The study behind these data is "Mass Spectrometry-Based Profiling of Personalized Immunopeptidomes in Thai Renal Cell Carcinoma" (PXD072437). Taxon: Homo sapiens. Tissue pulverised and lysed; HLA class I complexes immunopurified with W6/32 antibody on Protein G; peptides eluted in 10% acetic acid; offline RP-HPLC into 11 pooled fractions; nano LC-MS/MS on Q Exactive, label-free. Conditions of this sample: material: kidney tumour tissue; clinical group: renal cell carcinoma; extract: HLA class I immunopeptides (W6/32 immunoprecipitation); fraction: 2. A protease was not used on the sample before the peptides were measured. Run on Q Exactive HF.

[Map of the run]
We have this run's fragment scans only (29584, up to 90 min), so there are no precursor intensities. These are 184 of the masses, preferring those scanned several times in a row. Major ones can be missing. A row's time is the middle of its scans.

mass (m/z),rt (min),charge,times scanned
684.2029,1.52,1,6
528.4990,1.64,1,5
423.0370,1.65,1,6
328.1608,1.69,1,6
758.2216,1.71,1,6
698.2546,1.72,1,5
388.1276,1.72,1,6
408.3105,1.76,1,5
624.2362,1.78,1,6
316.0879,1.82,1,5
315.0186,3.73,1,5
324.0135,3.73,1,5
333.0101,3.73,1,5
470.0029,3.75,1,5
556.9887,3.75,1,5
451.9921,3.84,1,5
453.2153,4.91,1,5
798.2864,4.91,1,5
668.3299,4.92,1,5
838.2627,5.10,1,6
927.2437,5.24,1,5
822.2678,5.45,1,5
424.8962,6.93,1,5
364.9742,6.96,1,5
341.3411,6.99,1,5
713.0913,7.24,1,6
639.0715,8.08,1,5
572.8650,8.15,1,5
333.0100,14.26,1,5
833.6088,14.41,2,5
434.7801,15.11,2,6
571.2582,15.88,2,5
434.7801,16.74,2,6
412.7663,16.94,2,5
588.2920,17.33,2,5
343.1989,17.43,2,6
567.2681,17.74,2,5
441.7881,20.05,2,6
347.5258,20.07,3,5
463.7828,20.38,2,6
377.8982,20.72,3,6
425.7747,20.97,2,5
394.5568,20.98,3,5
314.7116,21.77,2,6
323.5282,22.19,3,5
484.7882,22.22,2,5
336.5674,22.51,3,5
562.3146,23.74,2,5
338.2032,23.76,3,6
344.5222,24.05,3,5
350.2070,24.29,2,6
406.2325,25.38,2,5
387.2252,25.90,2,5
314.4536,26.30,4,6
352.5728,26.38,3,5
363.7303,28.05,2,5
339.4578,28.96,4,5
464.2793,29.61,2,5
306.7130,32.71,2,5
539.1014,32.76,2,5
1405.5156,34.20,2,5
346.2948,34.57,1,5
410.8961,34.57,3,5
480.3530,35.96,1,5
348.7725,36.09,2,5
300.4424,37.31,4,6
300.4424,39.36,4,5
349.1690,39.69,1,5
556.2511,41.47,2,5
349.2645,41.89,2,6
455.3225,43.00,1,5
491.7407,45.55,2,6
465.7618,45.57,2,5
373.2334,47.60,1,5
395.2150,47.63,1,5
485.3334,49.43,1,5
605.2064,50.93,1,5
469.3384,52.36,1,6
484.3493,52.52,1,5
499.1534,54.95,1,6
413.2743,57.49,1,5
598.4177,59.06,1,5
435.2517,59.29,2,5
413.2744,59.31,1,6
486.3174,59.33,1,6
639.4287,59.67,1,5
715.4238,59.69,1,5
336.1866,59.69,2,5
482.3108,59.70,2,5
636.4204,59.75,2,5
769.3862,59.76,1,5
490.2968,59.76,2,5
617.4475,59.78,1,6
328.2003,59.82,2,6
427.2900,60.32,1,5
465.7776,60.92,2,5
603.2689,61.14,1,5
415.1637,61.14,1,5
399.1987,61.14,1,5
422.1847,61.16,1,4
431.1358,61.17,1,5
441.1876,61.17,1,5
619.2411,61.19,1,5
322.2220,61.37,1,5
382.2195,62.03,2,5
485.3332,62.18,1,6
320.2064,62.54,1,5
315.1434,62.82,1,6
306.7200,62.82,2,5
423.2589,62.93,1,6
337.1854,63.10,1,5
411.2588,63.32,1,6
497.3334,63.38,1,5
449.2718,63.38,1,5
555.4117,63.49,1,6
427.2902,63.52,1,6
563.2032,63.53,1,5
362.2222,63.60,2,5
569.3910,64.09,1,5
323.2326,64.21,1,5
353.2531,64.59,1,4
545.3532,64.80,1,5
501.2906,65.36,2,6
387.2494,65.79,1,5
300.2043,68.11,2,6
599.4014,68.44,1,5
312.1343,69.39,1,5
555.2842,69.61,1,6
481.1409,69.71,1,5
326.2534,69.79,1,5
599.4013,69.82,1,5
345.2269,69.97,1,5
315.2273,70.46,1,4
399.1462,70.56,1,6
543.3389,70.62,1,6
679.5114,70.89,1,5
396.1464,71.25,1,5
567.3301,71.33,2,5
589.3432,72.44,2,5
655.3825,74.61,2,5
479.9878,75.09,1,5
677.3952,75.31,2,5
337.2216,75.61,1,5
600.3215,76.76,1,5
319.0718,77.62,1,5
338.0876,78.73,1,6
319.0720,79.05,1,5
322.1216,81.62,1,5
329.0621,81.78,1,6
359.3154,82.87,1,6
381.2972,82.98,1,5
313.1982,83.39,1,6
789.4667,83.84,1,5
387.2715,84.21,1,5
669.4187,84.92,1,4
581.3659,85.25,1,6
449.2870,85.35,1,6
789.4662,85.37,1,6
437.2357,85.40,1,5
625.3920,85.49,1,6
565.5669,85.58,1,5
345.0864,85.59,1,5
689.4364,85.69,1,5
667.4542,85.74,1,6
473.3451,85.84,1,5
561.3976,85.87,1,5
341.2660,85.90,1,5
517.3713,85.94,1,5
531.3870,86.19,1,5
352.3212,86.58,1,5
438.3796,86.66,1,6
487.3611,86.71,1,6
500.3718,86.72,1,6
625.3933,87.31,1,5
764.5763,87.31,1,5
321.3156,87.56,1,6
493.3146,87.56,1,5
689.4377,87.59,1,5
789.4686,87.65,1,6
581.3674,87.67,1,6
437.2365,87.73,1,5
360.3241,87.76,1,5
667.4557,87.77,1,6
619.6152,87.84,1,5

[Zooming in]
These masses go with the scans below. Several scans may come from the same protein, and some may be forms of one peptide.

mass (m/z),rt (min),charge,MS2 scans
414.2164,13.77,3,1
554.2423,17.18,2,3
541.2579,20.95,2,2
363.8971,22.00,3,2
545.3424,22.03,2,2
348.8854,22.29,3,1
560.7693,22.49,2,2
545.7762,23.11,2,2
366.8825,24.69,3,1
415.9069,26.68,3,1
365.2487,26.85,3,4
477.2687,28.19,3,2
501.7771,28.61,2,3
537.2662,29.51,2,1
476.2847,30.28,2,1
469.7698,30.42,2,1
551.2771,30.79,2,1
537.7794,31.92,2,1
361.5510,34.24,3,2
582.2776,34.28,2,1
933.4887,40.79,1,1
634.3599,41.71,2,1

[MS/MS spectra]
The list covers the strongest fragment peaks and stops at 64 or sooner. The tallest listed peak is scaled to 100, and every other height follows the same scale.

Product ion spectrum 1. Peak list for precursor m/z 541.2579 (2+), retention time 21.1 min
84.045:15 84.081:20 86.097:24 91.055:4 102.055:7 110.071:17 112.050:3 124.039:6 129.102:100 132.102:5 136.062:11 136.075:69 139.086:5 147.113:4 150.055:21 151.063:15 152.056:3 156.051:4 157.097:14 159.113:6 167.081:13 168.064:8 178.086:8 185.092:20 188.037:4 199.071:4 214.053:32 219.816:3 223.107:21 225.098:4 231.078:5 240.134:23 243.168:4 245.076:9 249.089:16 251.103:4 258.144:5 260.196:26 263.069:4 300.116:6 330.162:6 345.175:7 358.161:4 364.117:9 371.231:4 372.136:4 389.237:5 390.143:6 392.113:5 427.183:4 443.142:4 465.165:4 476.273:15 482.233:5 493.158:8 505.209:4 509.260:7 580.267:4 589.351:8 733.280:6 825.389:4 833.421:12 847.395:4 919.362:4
Annotated peaks: [(84.045, "Imm-E-H2O"), (84.081, "Imm-K-NH3"), (86.097, "Imm-L/I"), (102.055, "Imm-E"), (132.102, "y1"), (185.092, "b2-CH4SO"), (231.078, "b2-H2O"), (243.168, "y2-NH3"), (249.089, "b2"), (260.196, "y2"), (300.116, "b3-CH4SO"), (364.117, "b3"), (371.231, "y3-H2O"), (389.237, "y3"), (465.165, "a4"), (476.273, "y4"), (493.158, "b4"), (509.260, "prec-CH4SO++"), (589.351, "y5"), (833.421, "y7")]
Proposed sequence: TM[+15.9949]DEISEKL
Match confidence: 99%
Close rivals: none close
Protein: Matrilin-2 (MATN2, O00339)

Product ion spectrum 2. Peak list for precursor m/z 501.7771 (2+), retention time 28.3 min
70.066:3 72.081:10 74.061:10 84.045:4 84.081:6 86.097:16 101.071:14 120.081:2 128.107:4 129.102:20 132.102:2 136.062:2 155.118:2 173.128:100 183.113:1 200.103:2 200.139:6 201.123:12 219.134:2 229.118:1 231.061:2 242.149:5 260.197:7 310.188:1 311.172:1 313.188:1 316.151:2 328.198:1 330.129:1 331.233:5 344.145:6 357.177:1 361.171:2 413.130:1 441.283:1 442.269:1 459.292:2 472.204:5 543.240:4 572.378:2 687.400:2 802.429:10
Annotated peaks: [(72.081, "Imm-V"), (74.061, "a1"), (84.045, "Imm-Q-NH3"), (84.081, "Imm-K-NH3"), (86.097, "Imm-L/I"), (101.071, "Imm-Q"), (132.102, "y1"), (173.128, "a2"), (183.113, "b2-H2O"), (200.103, "internal QA"), (200.139, "internal AK"), (201.123, "b2"), (229.118, "internal DL"), (231.061, "internal DD"), (242.149, "internal LQ"), (260.197, "y2"), (313.188, "internal LQA"), (316.151, "b3"), (328.198, "internal QAK"), (330.129, "internal VDD"), (331.233, "y3"), (344.145, "internal DDL"), (357.177, "internal DLQ"), (441.283, "y4-H2O"), (442.269, "y4-NH3"), (459.292, "y4"), (472.204, "internal DDLQ"), (572.378, "y5"), (687.400, "y6"), (802.429, "y7")]
Proposed sequence: TVDDLQAKL
Match confidence: 99%
Close rivals: none close
Protein: SH3 domain-binding protein 5 (SH3BP5, O60239)

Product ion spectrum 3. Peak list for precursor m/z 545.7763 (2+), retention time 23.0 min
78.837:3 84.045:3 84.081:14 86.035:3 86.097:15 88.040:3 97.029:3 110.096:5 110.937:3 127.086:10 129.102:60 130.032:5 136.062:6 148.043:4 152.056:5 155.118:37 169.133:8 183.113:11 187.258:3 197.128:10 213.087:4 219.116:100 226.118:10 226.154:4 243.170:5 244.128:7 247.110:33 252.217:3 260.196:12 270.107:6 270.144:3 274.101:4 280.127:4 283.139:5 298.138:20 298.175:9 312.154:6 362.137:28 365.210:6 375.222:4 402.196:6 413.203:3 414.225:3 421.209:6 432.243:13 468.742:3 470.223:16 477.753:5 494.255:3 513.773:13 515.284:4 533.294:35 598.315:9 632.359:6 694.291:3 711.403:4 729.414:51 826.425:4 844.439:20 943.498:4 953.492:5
Annotated peaks: [(84.081, "Imm-K-NH3"), (86.097, "Imm-L/I"), (88.040, "Imm-D"), (169.133, "internal PV-CO"), (183.113, "b2-CH4SO"), (197.128, "internal PV"), (213.087, "internal DP"), (219.116, "a2"), (243.170, "y2-NH3"), (244.128, "internal DK"), (247.110, "b2"), (260.196, "y2"), (274.101, "internal TGD"), (298.138, "b3-CH4SO"), (298.175, "internal PVT"), (312.154, "internal VDP"), (362.137, "b3"), (365.210, "y7++"), (375.222, "y3"), (402.196, "internal TGDK"), (413.203, "internal DPVT"), (432.243, "y4"), (470.223, "internal PVTGD"), (513.773, "prec-CH4SO++"), (515.284, "y5-H2O"), (533.294, "y5"), (598.315, "internal PVTGDK"), (632.359, "y6"), (711.403, "y7-H2O"), (729.414, "y7"), (826.425, "y8-H2O"), (844.439, "y8"), (943.498, "y9")]
Proposed sequence: M[+15.9949]VDPVTGDKL
Match confidence: 99%
Close rivals: none close
Protein: Nitric oxide synthase-interacting protein (NOSIP, Q9Y314)

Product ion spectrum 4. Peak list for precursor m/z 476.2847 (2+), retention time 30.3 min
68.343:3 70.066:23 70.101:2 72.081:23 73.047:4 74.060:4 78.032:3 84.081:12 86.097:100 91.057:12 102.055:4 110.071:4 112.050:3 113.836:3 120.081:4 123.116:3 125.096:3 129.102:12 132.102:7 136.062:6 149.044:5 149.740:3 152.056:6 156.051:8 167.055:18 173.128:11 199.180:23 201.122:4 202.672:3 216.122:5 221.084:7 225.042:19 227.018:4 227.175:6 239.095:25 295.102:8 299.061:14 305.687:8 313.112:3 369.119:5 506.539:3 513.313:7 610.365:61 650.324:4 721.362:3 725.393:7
Annotated peaks: [(70.066, "Imm-P"), (86.097, "Imm-L/I"), (132.102, "y1"), (199.180, "a2"), (227.175, "b2"), (305.687, "y6++"), (513.313, "y5"), (610.365, "y6"), (725.393, "y7")]
Proposed sequence: ILDPPRAGL
Match confidence: 98%
Close rivals: none close
Protein: tRNA (uracil-5-)-methyltransferase homolog A (TRMT2A, Q8IZ69)

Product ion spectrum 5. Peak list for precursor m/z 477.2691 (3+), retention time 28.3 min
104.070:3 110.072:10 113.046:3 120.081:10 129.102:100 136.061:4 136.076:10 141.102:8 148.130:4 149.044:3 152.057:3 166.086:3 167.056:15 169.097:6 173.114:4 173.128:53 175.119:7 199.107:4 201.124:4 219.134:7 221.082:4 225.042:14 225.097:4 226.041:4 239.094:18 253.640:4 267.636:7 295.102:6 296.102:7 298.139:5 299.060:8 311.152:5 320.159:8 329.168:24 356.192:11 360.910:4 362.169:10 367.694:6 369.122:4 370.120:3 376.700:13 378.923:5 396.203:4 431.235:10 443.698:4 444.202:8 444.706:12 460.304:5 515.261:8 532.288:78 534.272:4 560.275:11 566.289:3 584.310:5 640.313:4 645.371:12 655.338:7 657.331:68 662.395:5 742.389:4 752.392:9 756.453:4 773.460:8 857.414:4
Annotated peaks: [(120.081, "Imm-F"), (175.119, "y1"), (320.159, "y5-H2O++"), (329.168, "y5++"), (431.235, "y3"), (515.261, "b4-NH3"), (532.288, "b4"), (560.275, "y4"), (645.371, "b5"), (657.331, "y5"), (773.460, "b6")]
Proposed sequence: RLFDIKPEQQR
Match confidence: 99%
Close rivals: none close
Protein: Ribonuclease P protein subunit p29 (POP4, O95707)

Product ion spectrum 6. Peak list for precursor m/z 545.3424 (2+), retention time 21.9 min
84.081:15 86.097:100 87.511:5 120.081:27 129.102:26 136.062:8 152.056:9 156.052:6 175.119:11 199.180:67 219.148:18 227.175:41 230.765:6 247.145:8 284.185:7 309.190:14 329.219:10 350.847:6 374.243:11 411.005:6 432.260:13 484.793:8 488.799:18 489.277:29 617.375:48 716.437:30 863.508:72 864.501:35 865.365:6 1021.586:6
Annotated peaks: [(84.081, "Imm-K-NH3"), (86.097, "Imm-L/I"), (120.081, "Imm-F"), (175.119, "y1"), (199.180, "a2"), (219.148, "internal FV-CO"), (227.175, "b2"), (247.145, "internal FV"), (309.190, "y5++"), (374.243, "b3"), (432.260, "y7++"), (488.799, "y8++"), (489.277, "y4"), (617.375, "y5"), (716.437, "y6"), (863.508, "y7")]
Proposed sequence: IIFVKSVQR
Match confidence: 99%
Close rivals: none close
Protein: ATP-dependent RNA helicase DDX39A (DDX39A, O00148)

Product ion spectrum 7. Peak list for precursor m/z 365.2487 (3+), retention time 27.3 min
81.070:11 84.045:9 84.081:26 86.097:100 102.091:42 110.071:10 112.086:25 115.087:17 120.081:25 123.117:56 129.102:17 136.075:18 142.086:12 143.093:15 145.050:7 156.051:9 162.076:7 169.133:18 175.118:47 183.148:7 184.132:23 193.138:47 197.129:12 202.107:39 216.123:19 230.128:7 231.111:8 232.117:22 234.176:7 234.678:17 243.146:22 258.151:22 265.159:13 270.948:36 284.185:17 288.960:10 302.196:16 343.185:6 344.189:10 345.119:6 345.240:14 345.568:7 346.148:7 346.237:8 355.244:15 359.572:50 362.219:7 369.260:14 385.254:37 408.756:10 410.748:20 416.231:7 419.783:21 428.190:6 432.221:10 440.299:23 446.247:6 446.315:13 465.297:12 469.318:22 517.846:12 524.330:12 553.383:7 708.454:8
Annotated peaks: [(86.097, "Imm-L/I"), (112.086, "Imm-R-NH3"), (120.081, "b2-NH3++"), (175.118, "y1"), (346.237, "b6-H2O++"), (355.244, "b6++"), (359.572, "prec-NH3+++"), (369.260, "b3"), (385.254, "y3"), (419.783, "y7++"), (440.299, "b4"), (469.318, "y8++"), (524.330, "y4-NH3"), (553.383, "b5"), (708.454, "y6-NH3")]
Proposed sequence: RVIAIRPIR
Match confidence: 99%
Close rivals: none close
Protein: Lon protease homolog 2, peroxisomal (LONP2, Q86WA8)

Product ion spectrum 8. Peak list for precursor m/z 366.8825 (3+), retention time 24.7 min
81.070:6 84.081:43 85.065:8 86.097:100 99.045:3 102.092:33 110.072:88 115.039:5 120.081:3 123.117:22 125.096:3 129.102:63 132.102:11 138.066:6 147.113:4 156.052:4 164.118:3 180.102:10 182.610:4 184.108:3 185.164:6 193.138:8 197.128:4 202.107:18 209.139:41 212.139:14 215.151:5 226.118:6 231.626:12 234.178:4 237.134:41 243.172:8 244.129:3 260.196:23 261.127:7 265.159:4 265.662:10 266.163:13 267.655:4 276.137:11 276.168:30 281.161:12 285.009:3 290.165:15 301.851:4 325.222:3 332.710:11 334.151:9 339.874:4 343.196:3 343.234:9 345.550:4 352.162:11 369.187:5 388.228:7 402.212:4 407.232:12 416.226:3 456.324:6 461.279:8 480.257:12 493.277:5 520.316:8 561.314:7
Annotated peaks: [(84.081, "Imm-K-NH3"), (86.097, "Imm-L/I"), (110.072, "Imm-H"), (132.102, "y1"), (209.139, "a2"), (231.626, "b4-H2O++"), (237.134, "b2"), (243.172, "y2-NH3"), (244.129, "internal DK"), (260.196, "y2"), (261.127, "internal IM[+15.9949]"), (276.137, "internal M[+15.9949]K"), (281.161, "b5-H2O++"), (290.165, "b5++"), (334.151, "b3-H2O"), (343.196, "internal VDK"), (343.234, "y3-CH4SO"), (345.550, "prec-CH4SO+++"), (352.162, "b3"), (407.232, "y3"), (480.257, "b4"), (520.316, "y4"), (561.314, "b5-H2O")]
Proposed sequence: HVDKVIM[+15.9949]KL
Match confidence: 99%
Close rivals: none close
Protein: Cytoplasmic dynein 2 light intermediate chain 1 (DYNC2LI1, Q8TCX1)

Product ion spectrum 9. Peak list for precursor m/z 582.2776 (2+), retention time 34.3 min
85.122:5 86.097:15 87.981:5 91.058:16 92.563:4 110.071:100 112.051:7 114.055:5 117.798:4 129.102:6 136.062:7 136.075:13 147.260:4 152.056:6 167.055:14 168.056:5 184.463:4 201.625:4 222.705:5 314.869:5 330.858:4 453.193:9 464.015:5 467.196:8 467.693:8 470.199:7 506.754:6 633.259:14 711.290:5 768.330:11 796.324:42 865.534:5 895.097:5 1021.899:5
Annotated peaks: [(86.097, "Imm-L/I"), (110.071, "Imm-H"), (136.075, "Imm-Y"), (467.196, "b7++"), (467.693, "b7++ iso1"), (470.199, "b4"), (633.259, "b5"), (768.330, "a6"), (796.324, "b6")]
Proposed sequence: [-17.0265]-QRSDYYHVL
Match confidence: 95%
Close rivals: none close
Protein: Protein adenylyltransferase FICD (FICD, Q9BVA6)

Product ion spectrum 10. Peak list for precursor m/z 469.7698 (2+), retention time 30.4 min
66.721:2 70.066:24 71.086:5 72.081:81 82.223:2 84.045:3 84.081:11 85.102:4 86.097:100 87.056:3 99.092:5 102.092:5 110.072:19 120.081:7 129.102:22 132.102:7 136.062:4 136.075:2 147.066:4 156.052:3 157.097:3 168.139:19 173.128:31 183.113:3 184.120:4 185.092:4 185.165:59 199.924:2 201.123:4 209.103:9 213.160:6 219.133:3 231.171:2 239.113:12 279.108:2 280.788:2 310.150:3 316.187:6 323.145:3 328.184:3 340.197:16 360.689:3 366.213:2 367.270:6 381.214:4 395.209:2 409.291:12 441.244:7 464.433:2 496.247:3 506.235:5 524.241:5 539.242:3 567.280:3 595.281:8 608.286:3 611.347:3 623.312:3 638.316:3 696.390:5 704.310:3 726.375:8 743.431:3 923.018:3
Annotated peaks: [(72.081, "Imm-V"), (86.097, "Imm-L/I"), (110.072, "Imm-H"), (132.102, "y1"), (173.128, "internal VT-CO"), (183.113, "internal VT-H2O"), (185.165, "a2"), (201.123, "internal VT"), (209.103, "internal HA"), (213.160, "b2"), (239.113, "internal TH"), (310.150, "internal THA"), (328.184, "b3"), (340.197, "y3"), (381.214, "b4-H2O"), (395.209, "b8-H2O++"), (441.244, "y4"), (611.347, "y6"), (726.375, "y7")]
Proposed sequence: VIDAVTHAL
Match confidence: 95%
Close rivals: none close
Protein: D-beta-hydroxybutyrate dehydrogenase, mitochondrial (BDH1, Q02338)

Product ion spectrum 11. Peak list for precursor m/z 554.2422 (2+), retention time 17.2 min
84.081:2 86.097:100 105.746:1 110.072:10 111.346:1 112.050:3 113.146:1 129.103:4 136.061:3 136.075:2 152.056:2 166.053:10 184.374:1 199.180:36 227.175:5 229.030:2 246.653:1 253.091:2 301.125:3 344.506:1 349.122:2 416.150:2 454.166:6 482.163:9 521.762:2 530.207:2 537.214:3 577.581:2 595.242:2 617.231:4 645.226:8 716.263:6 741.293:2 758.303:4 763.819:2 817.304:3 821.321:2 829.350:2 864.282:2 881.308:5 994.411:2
Annotated peaks: [(86.097, "Imm-L/I"), (110.072, "Imm-H"), (136.075, "Imm-Y"), (166.053, "y1"), (199.180, "a2"), (227.175, "b2"), (253.091, "internal DH"), (482.163, "internal DNDH"), (537.214, "y4"), (864.282, "y7-NH3"), (881.308, "y7")]
Proposed sequence: LLDNDHYAM[+15.9949]
Match confidence: 95%
Close rivals: none close
Protein: Lon protease homolog 2, peroxisomal (LONP2, Q86WA8)

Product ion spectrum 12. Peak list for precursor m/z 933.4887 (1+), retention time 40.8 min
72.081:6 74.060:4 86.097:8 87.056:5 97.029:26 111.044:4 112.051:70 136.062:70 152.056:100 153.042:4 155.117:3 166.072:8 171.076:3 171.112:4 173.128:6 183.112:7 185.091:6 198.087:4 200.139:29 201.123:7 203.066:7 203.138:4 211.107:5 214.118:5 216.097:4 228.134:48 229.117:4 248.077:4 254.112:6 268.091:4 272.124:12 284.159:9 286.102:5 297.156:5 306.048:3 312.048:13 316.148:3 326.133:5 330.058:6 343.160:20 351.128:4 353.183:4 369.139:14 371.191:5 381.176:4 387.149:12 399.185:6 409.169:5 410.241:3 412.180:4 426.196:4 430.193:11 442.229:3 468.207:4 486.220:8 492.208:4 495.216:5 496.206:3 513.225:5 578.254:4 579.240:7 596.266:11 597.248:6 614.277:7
Annotated peaks: [(72.081, "Imm-V"), (74.060, "Imm-T"), (86.097, "Imm-L/I"), (87.056, "a1"), (200.139, "a2"), (203.138, "y2"), (228.134, "b2"), (316.148, "internal LDS"), (343.160, "b3"), (412.180, "b4-H2O"), (430.193, "b4"), (513.225, "b5-H2O"), (614.277, "b6-H2O")]
Proposed sequence: NLDSTTVAI
Match confidence: 98%
Close rivals: none close
Protein: Cysteine and glycine-rich protein 2 (CSRP2, Q16527)

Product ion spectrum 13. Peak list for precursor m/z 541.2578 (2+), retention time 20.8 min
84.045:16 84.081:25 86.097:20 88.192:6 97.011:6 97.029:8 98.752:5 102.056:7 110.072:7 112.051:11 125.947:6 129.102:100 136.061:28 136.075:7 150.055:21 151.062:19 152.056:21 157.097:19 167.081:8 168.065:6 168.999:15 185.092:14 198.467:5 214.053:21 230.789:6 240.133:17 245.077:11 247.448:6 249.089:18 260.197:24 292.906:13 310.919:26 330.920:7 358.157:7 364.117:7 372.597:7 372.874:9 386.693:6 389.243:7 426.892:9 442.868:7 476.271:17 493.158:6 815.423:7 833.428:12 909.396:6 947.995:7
The same precursor as scan 1 and at about the same time. Shared peaks include scan 1's b2, b3, b4, y2, y3, y4 and y7.
Annotated peaks: [(84.045, "Imm-E-H2O"), (84.081, "Imm-K-NH3"), (86.097, "Imm-L/I"), (102.056, "Imm-E"), (185.092, "b2-CH4SO"), (249.089, "b2"), (260.197, "y2"), (364.117, "b3"), (389.243, "y3"), (476.271, "y4"), (493.158, "b4"), (815.423, "y7-H2O"), (833.428, "y7")]
Proposed sequence: TM[+15.9949]DEISEKL
Match confidence: 99%
Close rivals: none close
Protein: Matrilin-2 (MATN2, O00339)

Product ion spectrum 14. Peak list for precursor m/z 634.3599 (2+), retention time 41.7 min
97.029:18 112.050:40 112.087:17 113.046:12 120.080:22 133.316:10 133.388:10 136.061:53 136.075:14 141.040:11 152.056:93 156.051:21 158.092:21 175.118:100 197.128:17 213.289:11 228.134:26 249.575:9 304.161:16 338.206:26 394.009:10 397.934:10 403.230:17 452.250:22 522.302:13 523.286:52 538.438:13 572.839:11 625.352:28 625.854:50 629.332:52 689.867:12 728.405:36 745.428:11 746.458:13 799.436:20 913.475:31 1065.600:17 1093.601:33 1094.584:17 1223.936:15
Annotated peaks: [(112.087, "Imm-R-NH3"), (158.092, "y1-NH3"), (175.118, "y1"), (197.128, "a2"), (228.134, "internal LN"), (304.161, "y2"), (338.206, "b3"), (403.230, "y3"), (452.250, "b4"), (522.302, "y9++"), (523.286, "b5"), (625.352, "prec-H2O++"), (625.854, "prec-NH3++"), (629.332, "y5-NH3"), (728.405, "y6-NH3"), (745.428, "y6"), (799.436, "y7-NH3"), (913.475, "y8-NH3"), (1065.600, "a10"), (1093.601, "b10")]
Proposed sequence: [-17.0265]-QLLNAVSRVER
Match confidence: 99%
Close rivals: none close
Protein: Monoglyceride lipase (MGLL, Q99685)

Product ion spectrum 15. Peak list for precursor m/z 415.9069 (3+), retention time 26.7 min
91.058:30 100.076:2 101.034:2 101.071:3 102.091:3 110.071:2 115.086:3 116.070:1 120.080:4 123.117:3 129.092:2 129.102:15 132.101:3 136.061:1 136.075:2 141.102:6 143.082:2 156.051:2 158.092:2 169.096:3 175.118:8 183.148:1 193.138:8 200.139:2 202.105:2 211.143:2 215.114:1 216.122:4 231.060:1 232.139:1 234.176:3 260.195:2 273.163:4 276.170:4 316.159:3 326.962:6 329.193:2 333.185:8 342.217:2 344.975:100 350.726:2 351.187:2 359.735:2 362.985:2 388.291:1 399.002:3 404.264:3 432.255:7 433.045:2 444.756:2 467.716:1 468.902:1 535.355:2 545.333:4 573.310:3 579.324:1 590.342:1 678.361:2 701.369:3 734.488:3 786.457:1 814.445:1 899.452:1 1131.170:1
Annotated peaks: [(101.071, "Imm-Q"), (120.080, "Imm-F"), (158.092, "y1-NH3"), (175.118, "y1"), (215.114, "y2-NH3"), (232.139, "y2"), (316.159, "y3-NH3"), (329.193, "b3"), (333.185, "y3"), (351.187, "b6++"), (432.255, "y4"), (545.333, "y5"), (573.310, "b5"), (579.324, "y10-NH3++"), (701.369, "b6"), (786.457, "a7"), (814.445, "b7")]
Proposed sequence: ATRPFQLVTGR
Match confidence: 99%
Close rivals: none close
Protein: Alcohol dehydrogenase class-3 (ADH5, P11766)

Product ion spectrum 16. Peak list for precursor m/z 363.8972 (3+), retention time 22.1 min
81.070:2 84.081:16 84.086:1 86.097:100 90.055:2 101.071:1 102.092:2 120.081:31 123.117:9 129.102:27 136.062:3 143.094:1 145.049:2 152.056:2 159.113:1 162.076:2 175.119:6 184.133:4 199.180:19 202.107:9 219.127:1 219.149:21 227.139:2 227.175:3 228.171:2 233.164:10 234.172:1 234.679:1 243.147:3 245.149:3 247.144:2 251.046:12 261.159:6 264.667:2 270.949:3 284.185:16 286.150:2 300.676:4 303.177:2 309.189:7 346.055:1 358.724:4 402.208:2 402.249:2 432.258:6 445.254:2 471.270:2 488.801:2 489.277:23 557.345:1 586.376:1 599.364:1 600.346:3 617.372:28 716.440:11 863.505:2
The same neutral mass as scan 6, in a different charge state and at about the same time. The peaks in common include scan 6's y1, y4, y5, y5++, y6, y7, y7++ and y8++.
Annotated peaks: [(84.081, "Imm-K-NH3"), (86.097, "Imm-L/I"), (101.071, "Imm-Q"), (120.081, "Imm-F"), (175.119, "y1"), (199.180, "a2"), (219.149, "internal FV-CO"), (227.175, "b2"), (228.171, "internal VK"), (233.164, "internal IF-CO"), (247.144, "internal FV"), (261.159, "internal IF"), (286.150, "y2-NH3"), (300.676, "y5-NH3++"), (303.177, "y2"), (309.189, "y5++"), (358.724, "y6++"), (402.249, "y3"), (432.258, "y7++"), (471.270, "y4-H2O"), (488.801, "y8++"), (489.277, "y4"), (599.364, "y5-H2O"), (600.346, "y5-NH3"), (617.372, "y5"), (716.440, "y6"), (863.505, "y7")]
Proposed sequence: IIFVKSVQR
Match confidence: 99%
Close rivals: none close
Protein: ATP-dependent RNA helicase DDX39A (DDX39A, O00148)

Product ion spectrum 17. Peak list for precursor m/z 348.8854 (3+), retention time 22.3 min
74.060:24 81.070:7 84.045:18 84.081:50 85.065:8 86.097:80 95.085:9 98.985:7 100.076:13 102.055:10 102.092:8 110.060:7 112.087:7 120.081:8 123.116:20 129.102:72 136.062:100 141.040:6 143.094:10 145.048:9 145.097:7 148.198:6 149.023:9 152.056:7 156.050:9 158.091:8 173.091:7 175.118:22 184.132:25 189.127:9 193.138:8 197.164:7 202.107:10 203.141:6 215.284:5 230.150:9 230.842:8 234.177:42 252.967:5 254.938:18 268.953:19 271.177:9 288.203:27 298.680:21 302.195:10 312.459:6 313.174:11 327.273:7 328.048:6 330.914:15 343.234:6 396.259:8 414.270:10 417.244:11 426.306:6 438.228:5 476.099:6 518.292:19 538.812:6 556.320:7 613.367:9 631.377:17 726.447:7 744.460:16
Annotated peaks: [(74.060, "Imm-T"), (84.045, "Imm-E-H2O"), (84.081, "Imm-K-NH3"), (86.097, "Imm-L/I"), (102.055, "Imm-E"), (112.087, "Imm-R-NH3"), (145.097, "a2"), (158.091, "y1-NH3"), (173.091, "b2"), (175.118, "y1"), (271.177, "y2-NH3"), (288.203, "y2"), (343.234, "internal TKI"), (396.259, "b4-H2O"), (414.270, "b4"), (417.244, "y3"), (518.292, "y4"), (613.367, "y5-H2O"), (631.377, "y5"), (726.447, "y6-H2O"), (744.460, "y6")]
Proposed sequence: ATKILTELR
Match confidence: 99%
Close rivals: none close
Protein: MAP7 domain-containing protein 3 (MAP7D3, Q8IWC1)

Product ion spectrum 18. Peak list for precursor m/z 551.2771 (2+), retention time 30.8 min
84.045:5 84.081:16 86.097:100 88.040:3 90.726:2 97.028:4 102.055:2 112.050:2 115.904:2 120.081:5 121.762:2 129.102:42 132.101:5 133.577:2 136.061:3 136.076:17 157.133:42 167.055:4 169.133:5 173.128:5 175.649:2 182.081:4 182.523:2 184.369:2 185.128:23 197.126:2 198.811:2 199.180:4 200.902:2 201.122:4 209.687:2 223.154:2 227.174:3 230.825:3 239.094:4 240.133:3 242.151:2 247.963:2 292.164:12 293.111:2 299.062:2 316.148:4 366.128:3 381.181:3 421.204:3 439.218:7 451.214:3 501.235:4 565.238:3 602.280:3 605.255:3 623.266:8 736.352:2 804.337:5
Annotated peaks: [(84.045, "Imm-E-H2O"), (84.081, "Imm-K-NH3"), (86.097, "Imm-L/I"), (88.040, "Imm-D"), (102.055, "Imm-E"), (136.076, "Imm-Y"), (157.133, "a2"), (173.128, "internal IS-CO"), (182.081, "y1"), (185.128, "b2"), (199.180, "internal LI-CO"), (201.122, "internal IS"), (227.174, "internal LI"), (292.164, "internal YK"), (293.111, "y2-H2O"), (316.148, "internal ISD"), (366.128, "internal SDY"), (421.204, "y3-H2O"), (439.218, "y3"), (602.280, "y4"), (804.337, "y6")]
Proposed sequence: ALISDYKEY
Match confidence: 98%
Close rivals: none close
Protein: DNA topoisomerase 2-beta (TOP2B, Q02880)

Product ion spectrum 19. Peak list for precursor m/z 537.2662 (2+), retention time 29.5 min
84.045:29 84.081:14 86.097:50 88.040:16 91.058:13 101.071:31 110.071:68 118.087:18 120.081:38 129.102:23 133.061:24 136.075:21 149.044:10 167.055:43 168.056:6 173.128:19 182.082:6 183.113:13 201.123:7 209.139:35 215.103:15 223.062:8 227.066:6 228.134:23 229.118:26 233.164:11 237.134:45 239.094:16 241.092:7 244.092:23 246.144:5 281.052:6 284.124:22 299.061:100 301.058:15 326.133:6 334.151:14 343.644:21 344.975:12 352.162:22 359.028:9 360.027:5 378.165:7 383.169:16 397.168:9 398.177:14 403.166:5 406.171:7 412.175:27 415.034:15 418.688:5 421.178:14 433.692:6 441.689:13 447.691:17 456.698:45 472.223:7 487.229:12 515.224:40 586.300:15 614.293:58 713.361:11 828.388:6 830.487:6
Annotated peaks: [(84.045, "Imm-Q-NH3"), (88.040, "Imm-D"), (101.071, "Imm-Q"), (110.071, "Imm-H"), (118.087, "y1"), (136.075, "Imm-Y"), (209.139, "a2"), (228.134, "y2-H2O"), (229.118, "y2-NH3"), (237.134, "b2"), (246.144, "y2"), (334.151, "b3-H2O"), (352.162, "b3"), (378.165, "internal VDY"), (487.229, "a4"), (515.224, "b4"), (586.300, "a5"), (614.293, "b5"), (713.361, "b6"), (828.388, "b7")]
Proposed sequence: HVDYVVDQV
Match confidence: 99%
Close rivals: none close
Protein: DNA topoisomerase 2-beta (TOP2B, Q02880)

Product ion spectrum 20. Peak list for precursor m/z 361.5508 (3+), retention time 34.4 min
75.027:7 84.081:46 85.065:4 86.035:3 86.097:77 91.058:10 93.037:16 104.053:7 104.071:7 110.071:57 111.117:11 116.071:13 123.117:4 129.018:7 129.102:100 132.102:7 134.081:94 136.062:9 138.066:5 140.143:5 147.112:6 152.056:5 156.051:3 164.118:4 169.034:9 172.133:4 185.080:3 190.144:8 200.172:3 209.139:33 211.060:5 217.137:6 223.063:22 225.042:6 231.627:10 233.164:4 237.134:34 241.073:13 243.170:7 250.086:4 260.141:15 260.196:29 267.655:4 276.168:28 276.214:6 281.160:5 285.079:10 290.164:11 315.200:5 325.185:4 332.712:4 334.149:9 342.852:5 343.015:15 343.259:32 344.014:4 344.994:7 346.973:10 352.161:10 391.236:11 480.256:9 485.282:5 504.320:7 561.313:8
Compared with scan 8, this peptide measures about 16.00 Da lighter. The peaks in common include scan 8's b2, b3, b4, b5++, y1 and y2. Moved by the same mass: that scan's y3 to 391.236, y4 to 504.320.
Annotated peaks: [(84.081, "Imm-K-NH3"), (86.097, "Imm-L/I"), (104.053, "Imm-M"), (110.071, "Imm-H"), (132.102, "y1"), (209.139, "a2"), (231.627, "b4-H2O++"), (237.134, "b2"), (243.170, "y2-NH3"), (260.196, "y2"), (281.160, "b5-H2O++"), (290.164, "b5++"), (334.149, "b3-H2O"), (352.161, "b3"), (391.236, "y3"), (480.256, "b4"), (504.320, "y4"), (561.313, "b5-H2O")]
Proposed sequence: HVDKVIMKL
Match confidence: 99%
Close rivals: none close
Protein: Cytoplasmic dynein 2 light intermediate chain 1 (DYNC2LI1, Q8TCX1)

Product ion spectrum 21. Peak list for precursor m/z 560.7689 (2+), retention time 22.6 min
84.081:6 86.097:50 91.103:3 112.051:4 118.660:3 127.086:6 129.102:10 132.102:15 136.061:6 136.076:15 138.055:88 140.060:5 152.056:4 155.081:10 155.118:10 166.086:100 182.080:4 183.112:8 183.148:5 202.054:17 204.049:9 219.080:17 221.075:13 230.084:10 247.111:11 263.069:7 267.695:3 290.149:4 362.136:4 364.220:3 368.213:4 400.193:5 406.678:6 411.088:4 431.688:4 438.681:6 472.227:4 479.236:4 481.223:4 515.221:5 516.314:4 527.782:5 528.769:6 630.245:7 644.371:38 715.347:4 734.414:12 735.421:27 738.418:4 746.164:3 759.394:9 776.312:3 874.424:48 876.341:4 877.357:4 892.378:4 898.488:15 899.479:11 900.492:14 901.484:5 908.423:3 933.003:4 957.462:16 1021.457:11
Annotated peaks: [(86.097, "Imm-L/I"), (132.102, "y1"), (183.112, "b2-CH4SO"), (247.111, "b2"), (362.136, "b3"), (400.193, "internal DQR"), (438.681, "b7++"), (515.221, "internal DDQR"), (516.314, "y4"), (528.769, "prec-CH4SO++"), (644.371, "y5"), (759.394, "y6"), (874.424, "y7"), (876.341, "b7"), (957.462, "y8-CH4SO"), (1021.457, "y8")]
Proposed sequence: VM[+15.9949]DDQRDLI
Match confidence: 99%
Close rivals: none close
Protein: HLA class II histocompatibility antigen gamma chain (CD74, P04233)

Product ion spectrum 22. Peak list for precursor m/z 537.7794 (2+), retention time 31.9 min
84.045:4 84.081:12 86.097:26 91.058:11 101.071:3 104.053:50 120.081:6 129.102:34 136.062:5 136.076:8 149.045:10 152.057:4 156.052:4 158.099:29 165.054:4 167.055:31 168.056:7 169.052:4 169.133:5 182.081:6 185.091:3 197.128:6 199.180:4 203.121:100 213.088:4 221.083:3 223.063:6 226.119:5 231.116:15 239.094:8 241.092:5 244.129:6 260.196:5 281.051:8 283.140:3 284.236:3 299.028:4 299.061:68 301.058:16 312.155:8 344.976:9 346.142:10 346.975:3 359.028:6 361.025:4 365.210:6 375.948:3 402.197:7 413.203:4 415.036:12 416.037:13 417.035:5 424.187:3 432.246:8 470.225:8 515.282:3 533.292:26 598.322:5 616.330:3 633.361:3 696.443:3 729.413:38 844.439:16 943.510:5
Compared with scan 3, this peptide measures about 15.99 Da lighter. Shared peaks include scan 3's y2, y4, y5, y7, y7++, y8 and y9. Shifted by that mass: scan 3's b2 to 231.116, b3 to 346.142.
Annotated peaks: [(84.081, "Imm-K-NH3"), (86.097, "Imm-L/I"), (104.053, "Imm-M"), (169.133, "internal PV-CO"), (185.091, "internal DP-CO"), (197.128, "internal PV"), (203.121, "a2"), (213.088, "internal DP"), (231.116, "b2"), (244.129, "internal DK"), (260.196, "y2"), (312.155, "internal VDP"), (346.142, "b3"), (365.210, "y7++"), (402.197, "internal TGDK"), (413.203, "internal DPVT"), (432.246, "y4"), (470.225, "internal PVTGD"), (515.282, "y5-H2O"), (533.292, "y5"), (598.322, "internal PVTGDK"), (729.413, "y7"), (844.439, "y8"), (943.510, "y9")]
Proposed sequence: MVDPVTGDKL
Match confidence: 99%
Close rivals: none close
Protein: Nitric oxide synthase-interacting protein (NOSIP, Q9Y314)

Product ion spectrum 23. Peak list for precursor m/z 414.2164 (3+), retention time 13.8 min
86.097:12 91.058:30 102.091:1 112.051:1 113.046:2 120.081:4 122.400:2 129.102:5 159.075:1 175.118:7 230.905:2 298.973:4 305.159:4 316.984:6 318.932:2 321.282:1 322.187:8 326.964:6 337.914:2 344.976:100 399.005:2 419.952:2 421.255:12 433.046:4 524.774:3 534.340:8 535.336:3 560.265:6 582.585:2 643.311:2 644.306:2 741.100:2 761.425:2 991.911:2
Annotated peaks: [(86.097, "Imm-L/I"), (120.081, "Imm-F"), (175.118, "y1"), (305.159, "y2-NH3"), (322.187, "y2"), (421.255, "y3"), (534.340, "y4"), (560.265, "b6"), (761.425, "y7-CH4SO")]
Proposed sequence: KTGESGM[+15.9949]IVFR
Match confidence: 99%
Close rivals: none close
Protein: Aryl hydrocarbon receptor (AHR, P35869)

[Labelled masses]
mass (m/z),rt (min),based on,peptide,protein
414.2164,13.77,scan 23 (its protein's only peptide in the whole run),KTGESGM[+15.9949]IVFR,AHR (rests on one peptide)
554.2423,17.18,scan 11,LLDNDHYAM[+15.9949],LONP2
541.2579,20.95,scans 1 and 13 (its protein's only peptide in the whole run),TM[+15.9949]DEISEKL,MATN2 (rests on one peptide)
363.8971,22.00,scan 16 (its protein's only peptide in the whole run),IIFVKSVQR,DDX39A (rests on one peptide)
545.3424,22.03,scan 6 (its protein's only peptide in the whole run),IIFVKSVQR,DDX39A (rests on one peptide)
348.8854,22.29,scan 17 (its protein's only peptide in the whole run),ATKILTELR,MAP7D3 (rests on one peptide)
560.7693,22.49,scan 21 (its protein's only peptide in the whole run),VM[+15.9949]DDQRDLI,CD74 (rests on one peptide)
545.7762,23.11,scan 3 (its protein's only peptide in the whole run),M[+15.9949]VDPVTGDKL,NOSIP (rests on one peptide)
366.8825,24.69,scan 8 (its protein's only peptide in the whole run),HVDKVIM[+15.9949]KL,DYNC2LI1 (rests on one peptide)
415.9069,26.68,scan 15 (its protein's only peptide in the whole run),ATRPFQLVTGR,ADH5 (rests on one peptide)
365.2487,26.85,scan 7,RVIAIRPIR,LONP2
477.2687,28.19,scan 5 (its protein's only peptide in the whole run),RLFDIKPEQQR,POP4 (rests on one peptide)
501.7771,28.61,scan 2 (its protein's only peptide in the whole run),TVDDLQAKL,SH3BP5 (rests on one peptide)
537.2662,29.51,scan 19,HVDYVVDQV,TOP2B
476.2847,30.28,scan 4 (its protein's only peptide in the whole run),ILDPPRAGL,TRMT2A (rests on one peptide)
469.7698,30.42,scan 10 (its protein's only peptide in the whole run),VIDAVTHAL,BDH1 (rests on one peptide)
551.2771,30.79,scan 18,ALISDYKEY,TOP2B
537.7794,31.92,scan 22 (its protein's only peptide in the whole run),MVDPVTGDKL,NOSIP (rests on one peptide)
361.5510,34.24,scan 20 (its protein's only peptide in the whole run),HVDKVIMKL,DYNC2LI1 (rests on one peptide)
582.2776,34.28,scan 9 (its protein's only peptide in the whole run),[-17.0265]-QRSDYYHVL,FICD (rests on one peptide)
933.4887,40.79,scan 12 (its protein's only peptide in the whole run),NLDSTTVAI,CSRP2 (rests on one peptide)
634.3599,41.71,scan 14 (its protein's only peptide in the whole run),[-17.0265]-QLLNAVSRVER,MGLL (rests on one peptide)

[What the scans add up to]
- Scans 7 and 11: 2 peptides of Lon protease homolog 2, peroxisomal (LONP2, Q86WA8). These scans cover residues 241-249 and 338-346 of its 852 residues.
- Scans 18 and 19: 2 peptides of DNA topoisomerase 2-beta (TOP2B, Q02880). These scans cover residues 346-354 and 973-981 of its 1626 residues.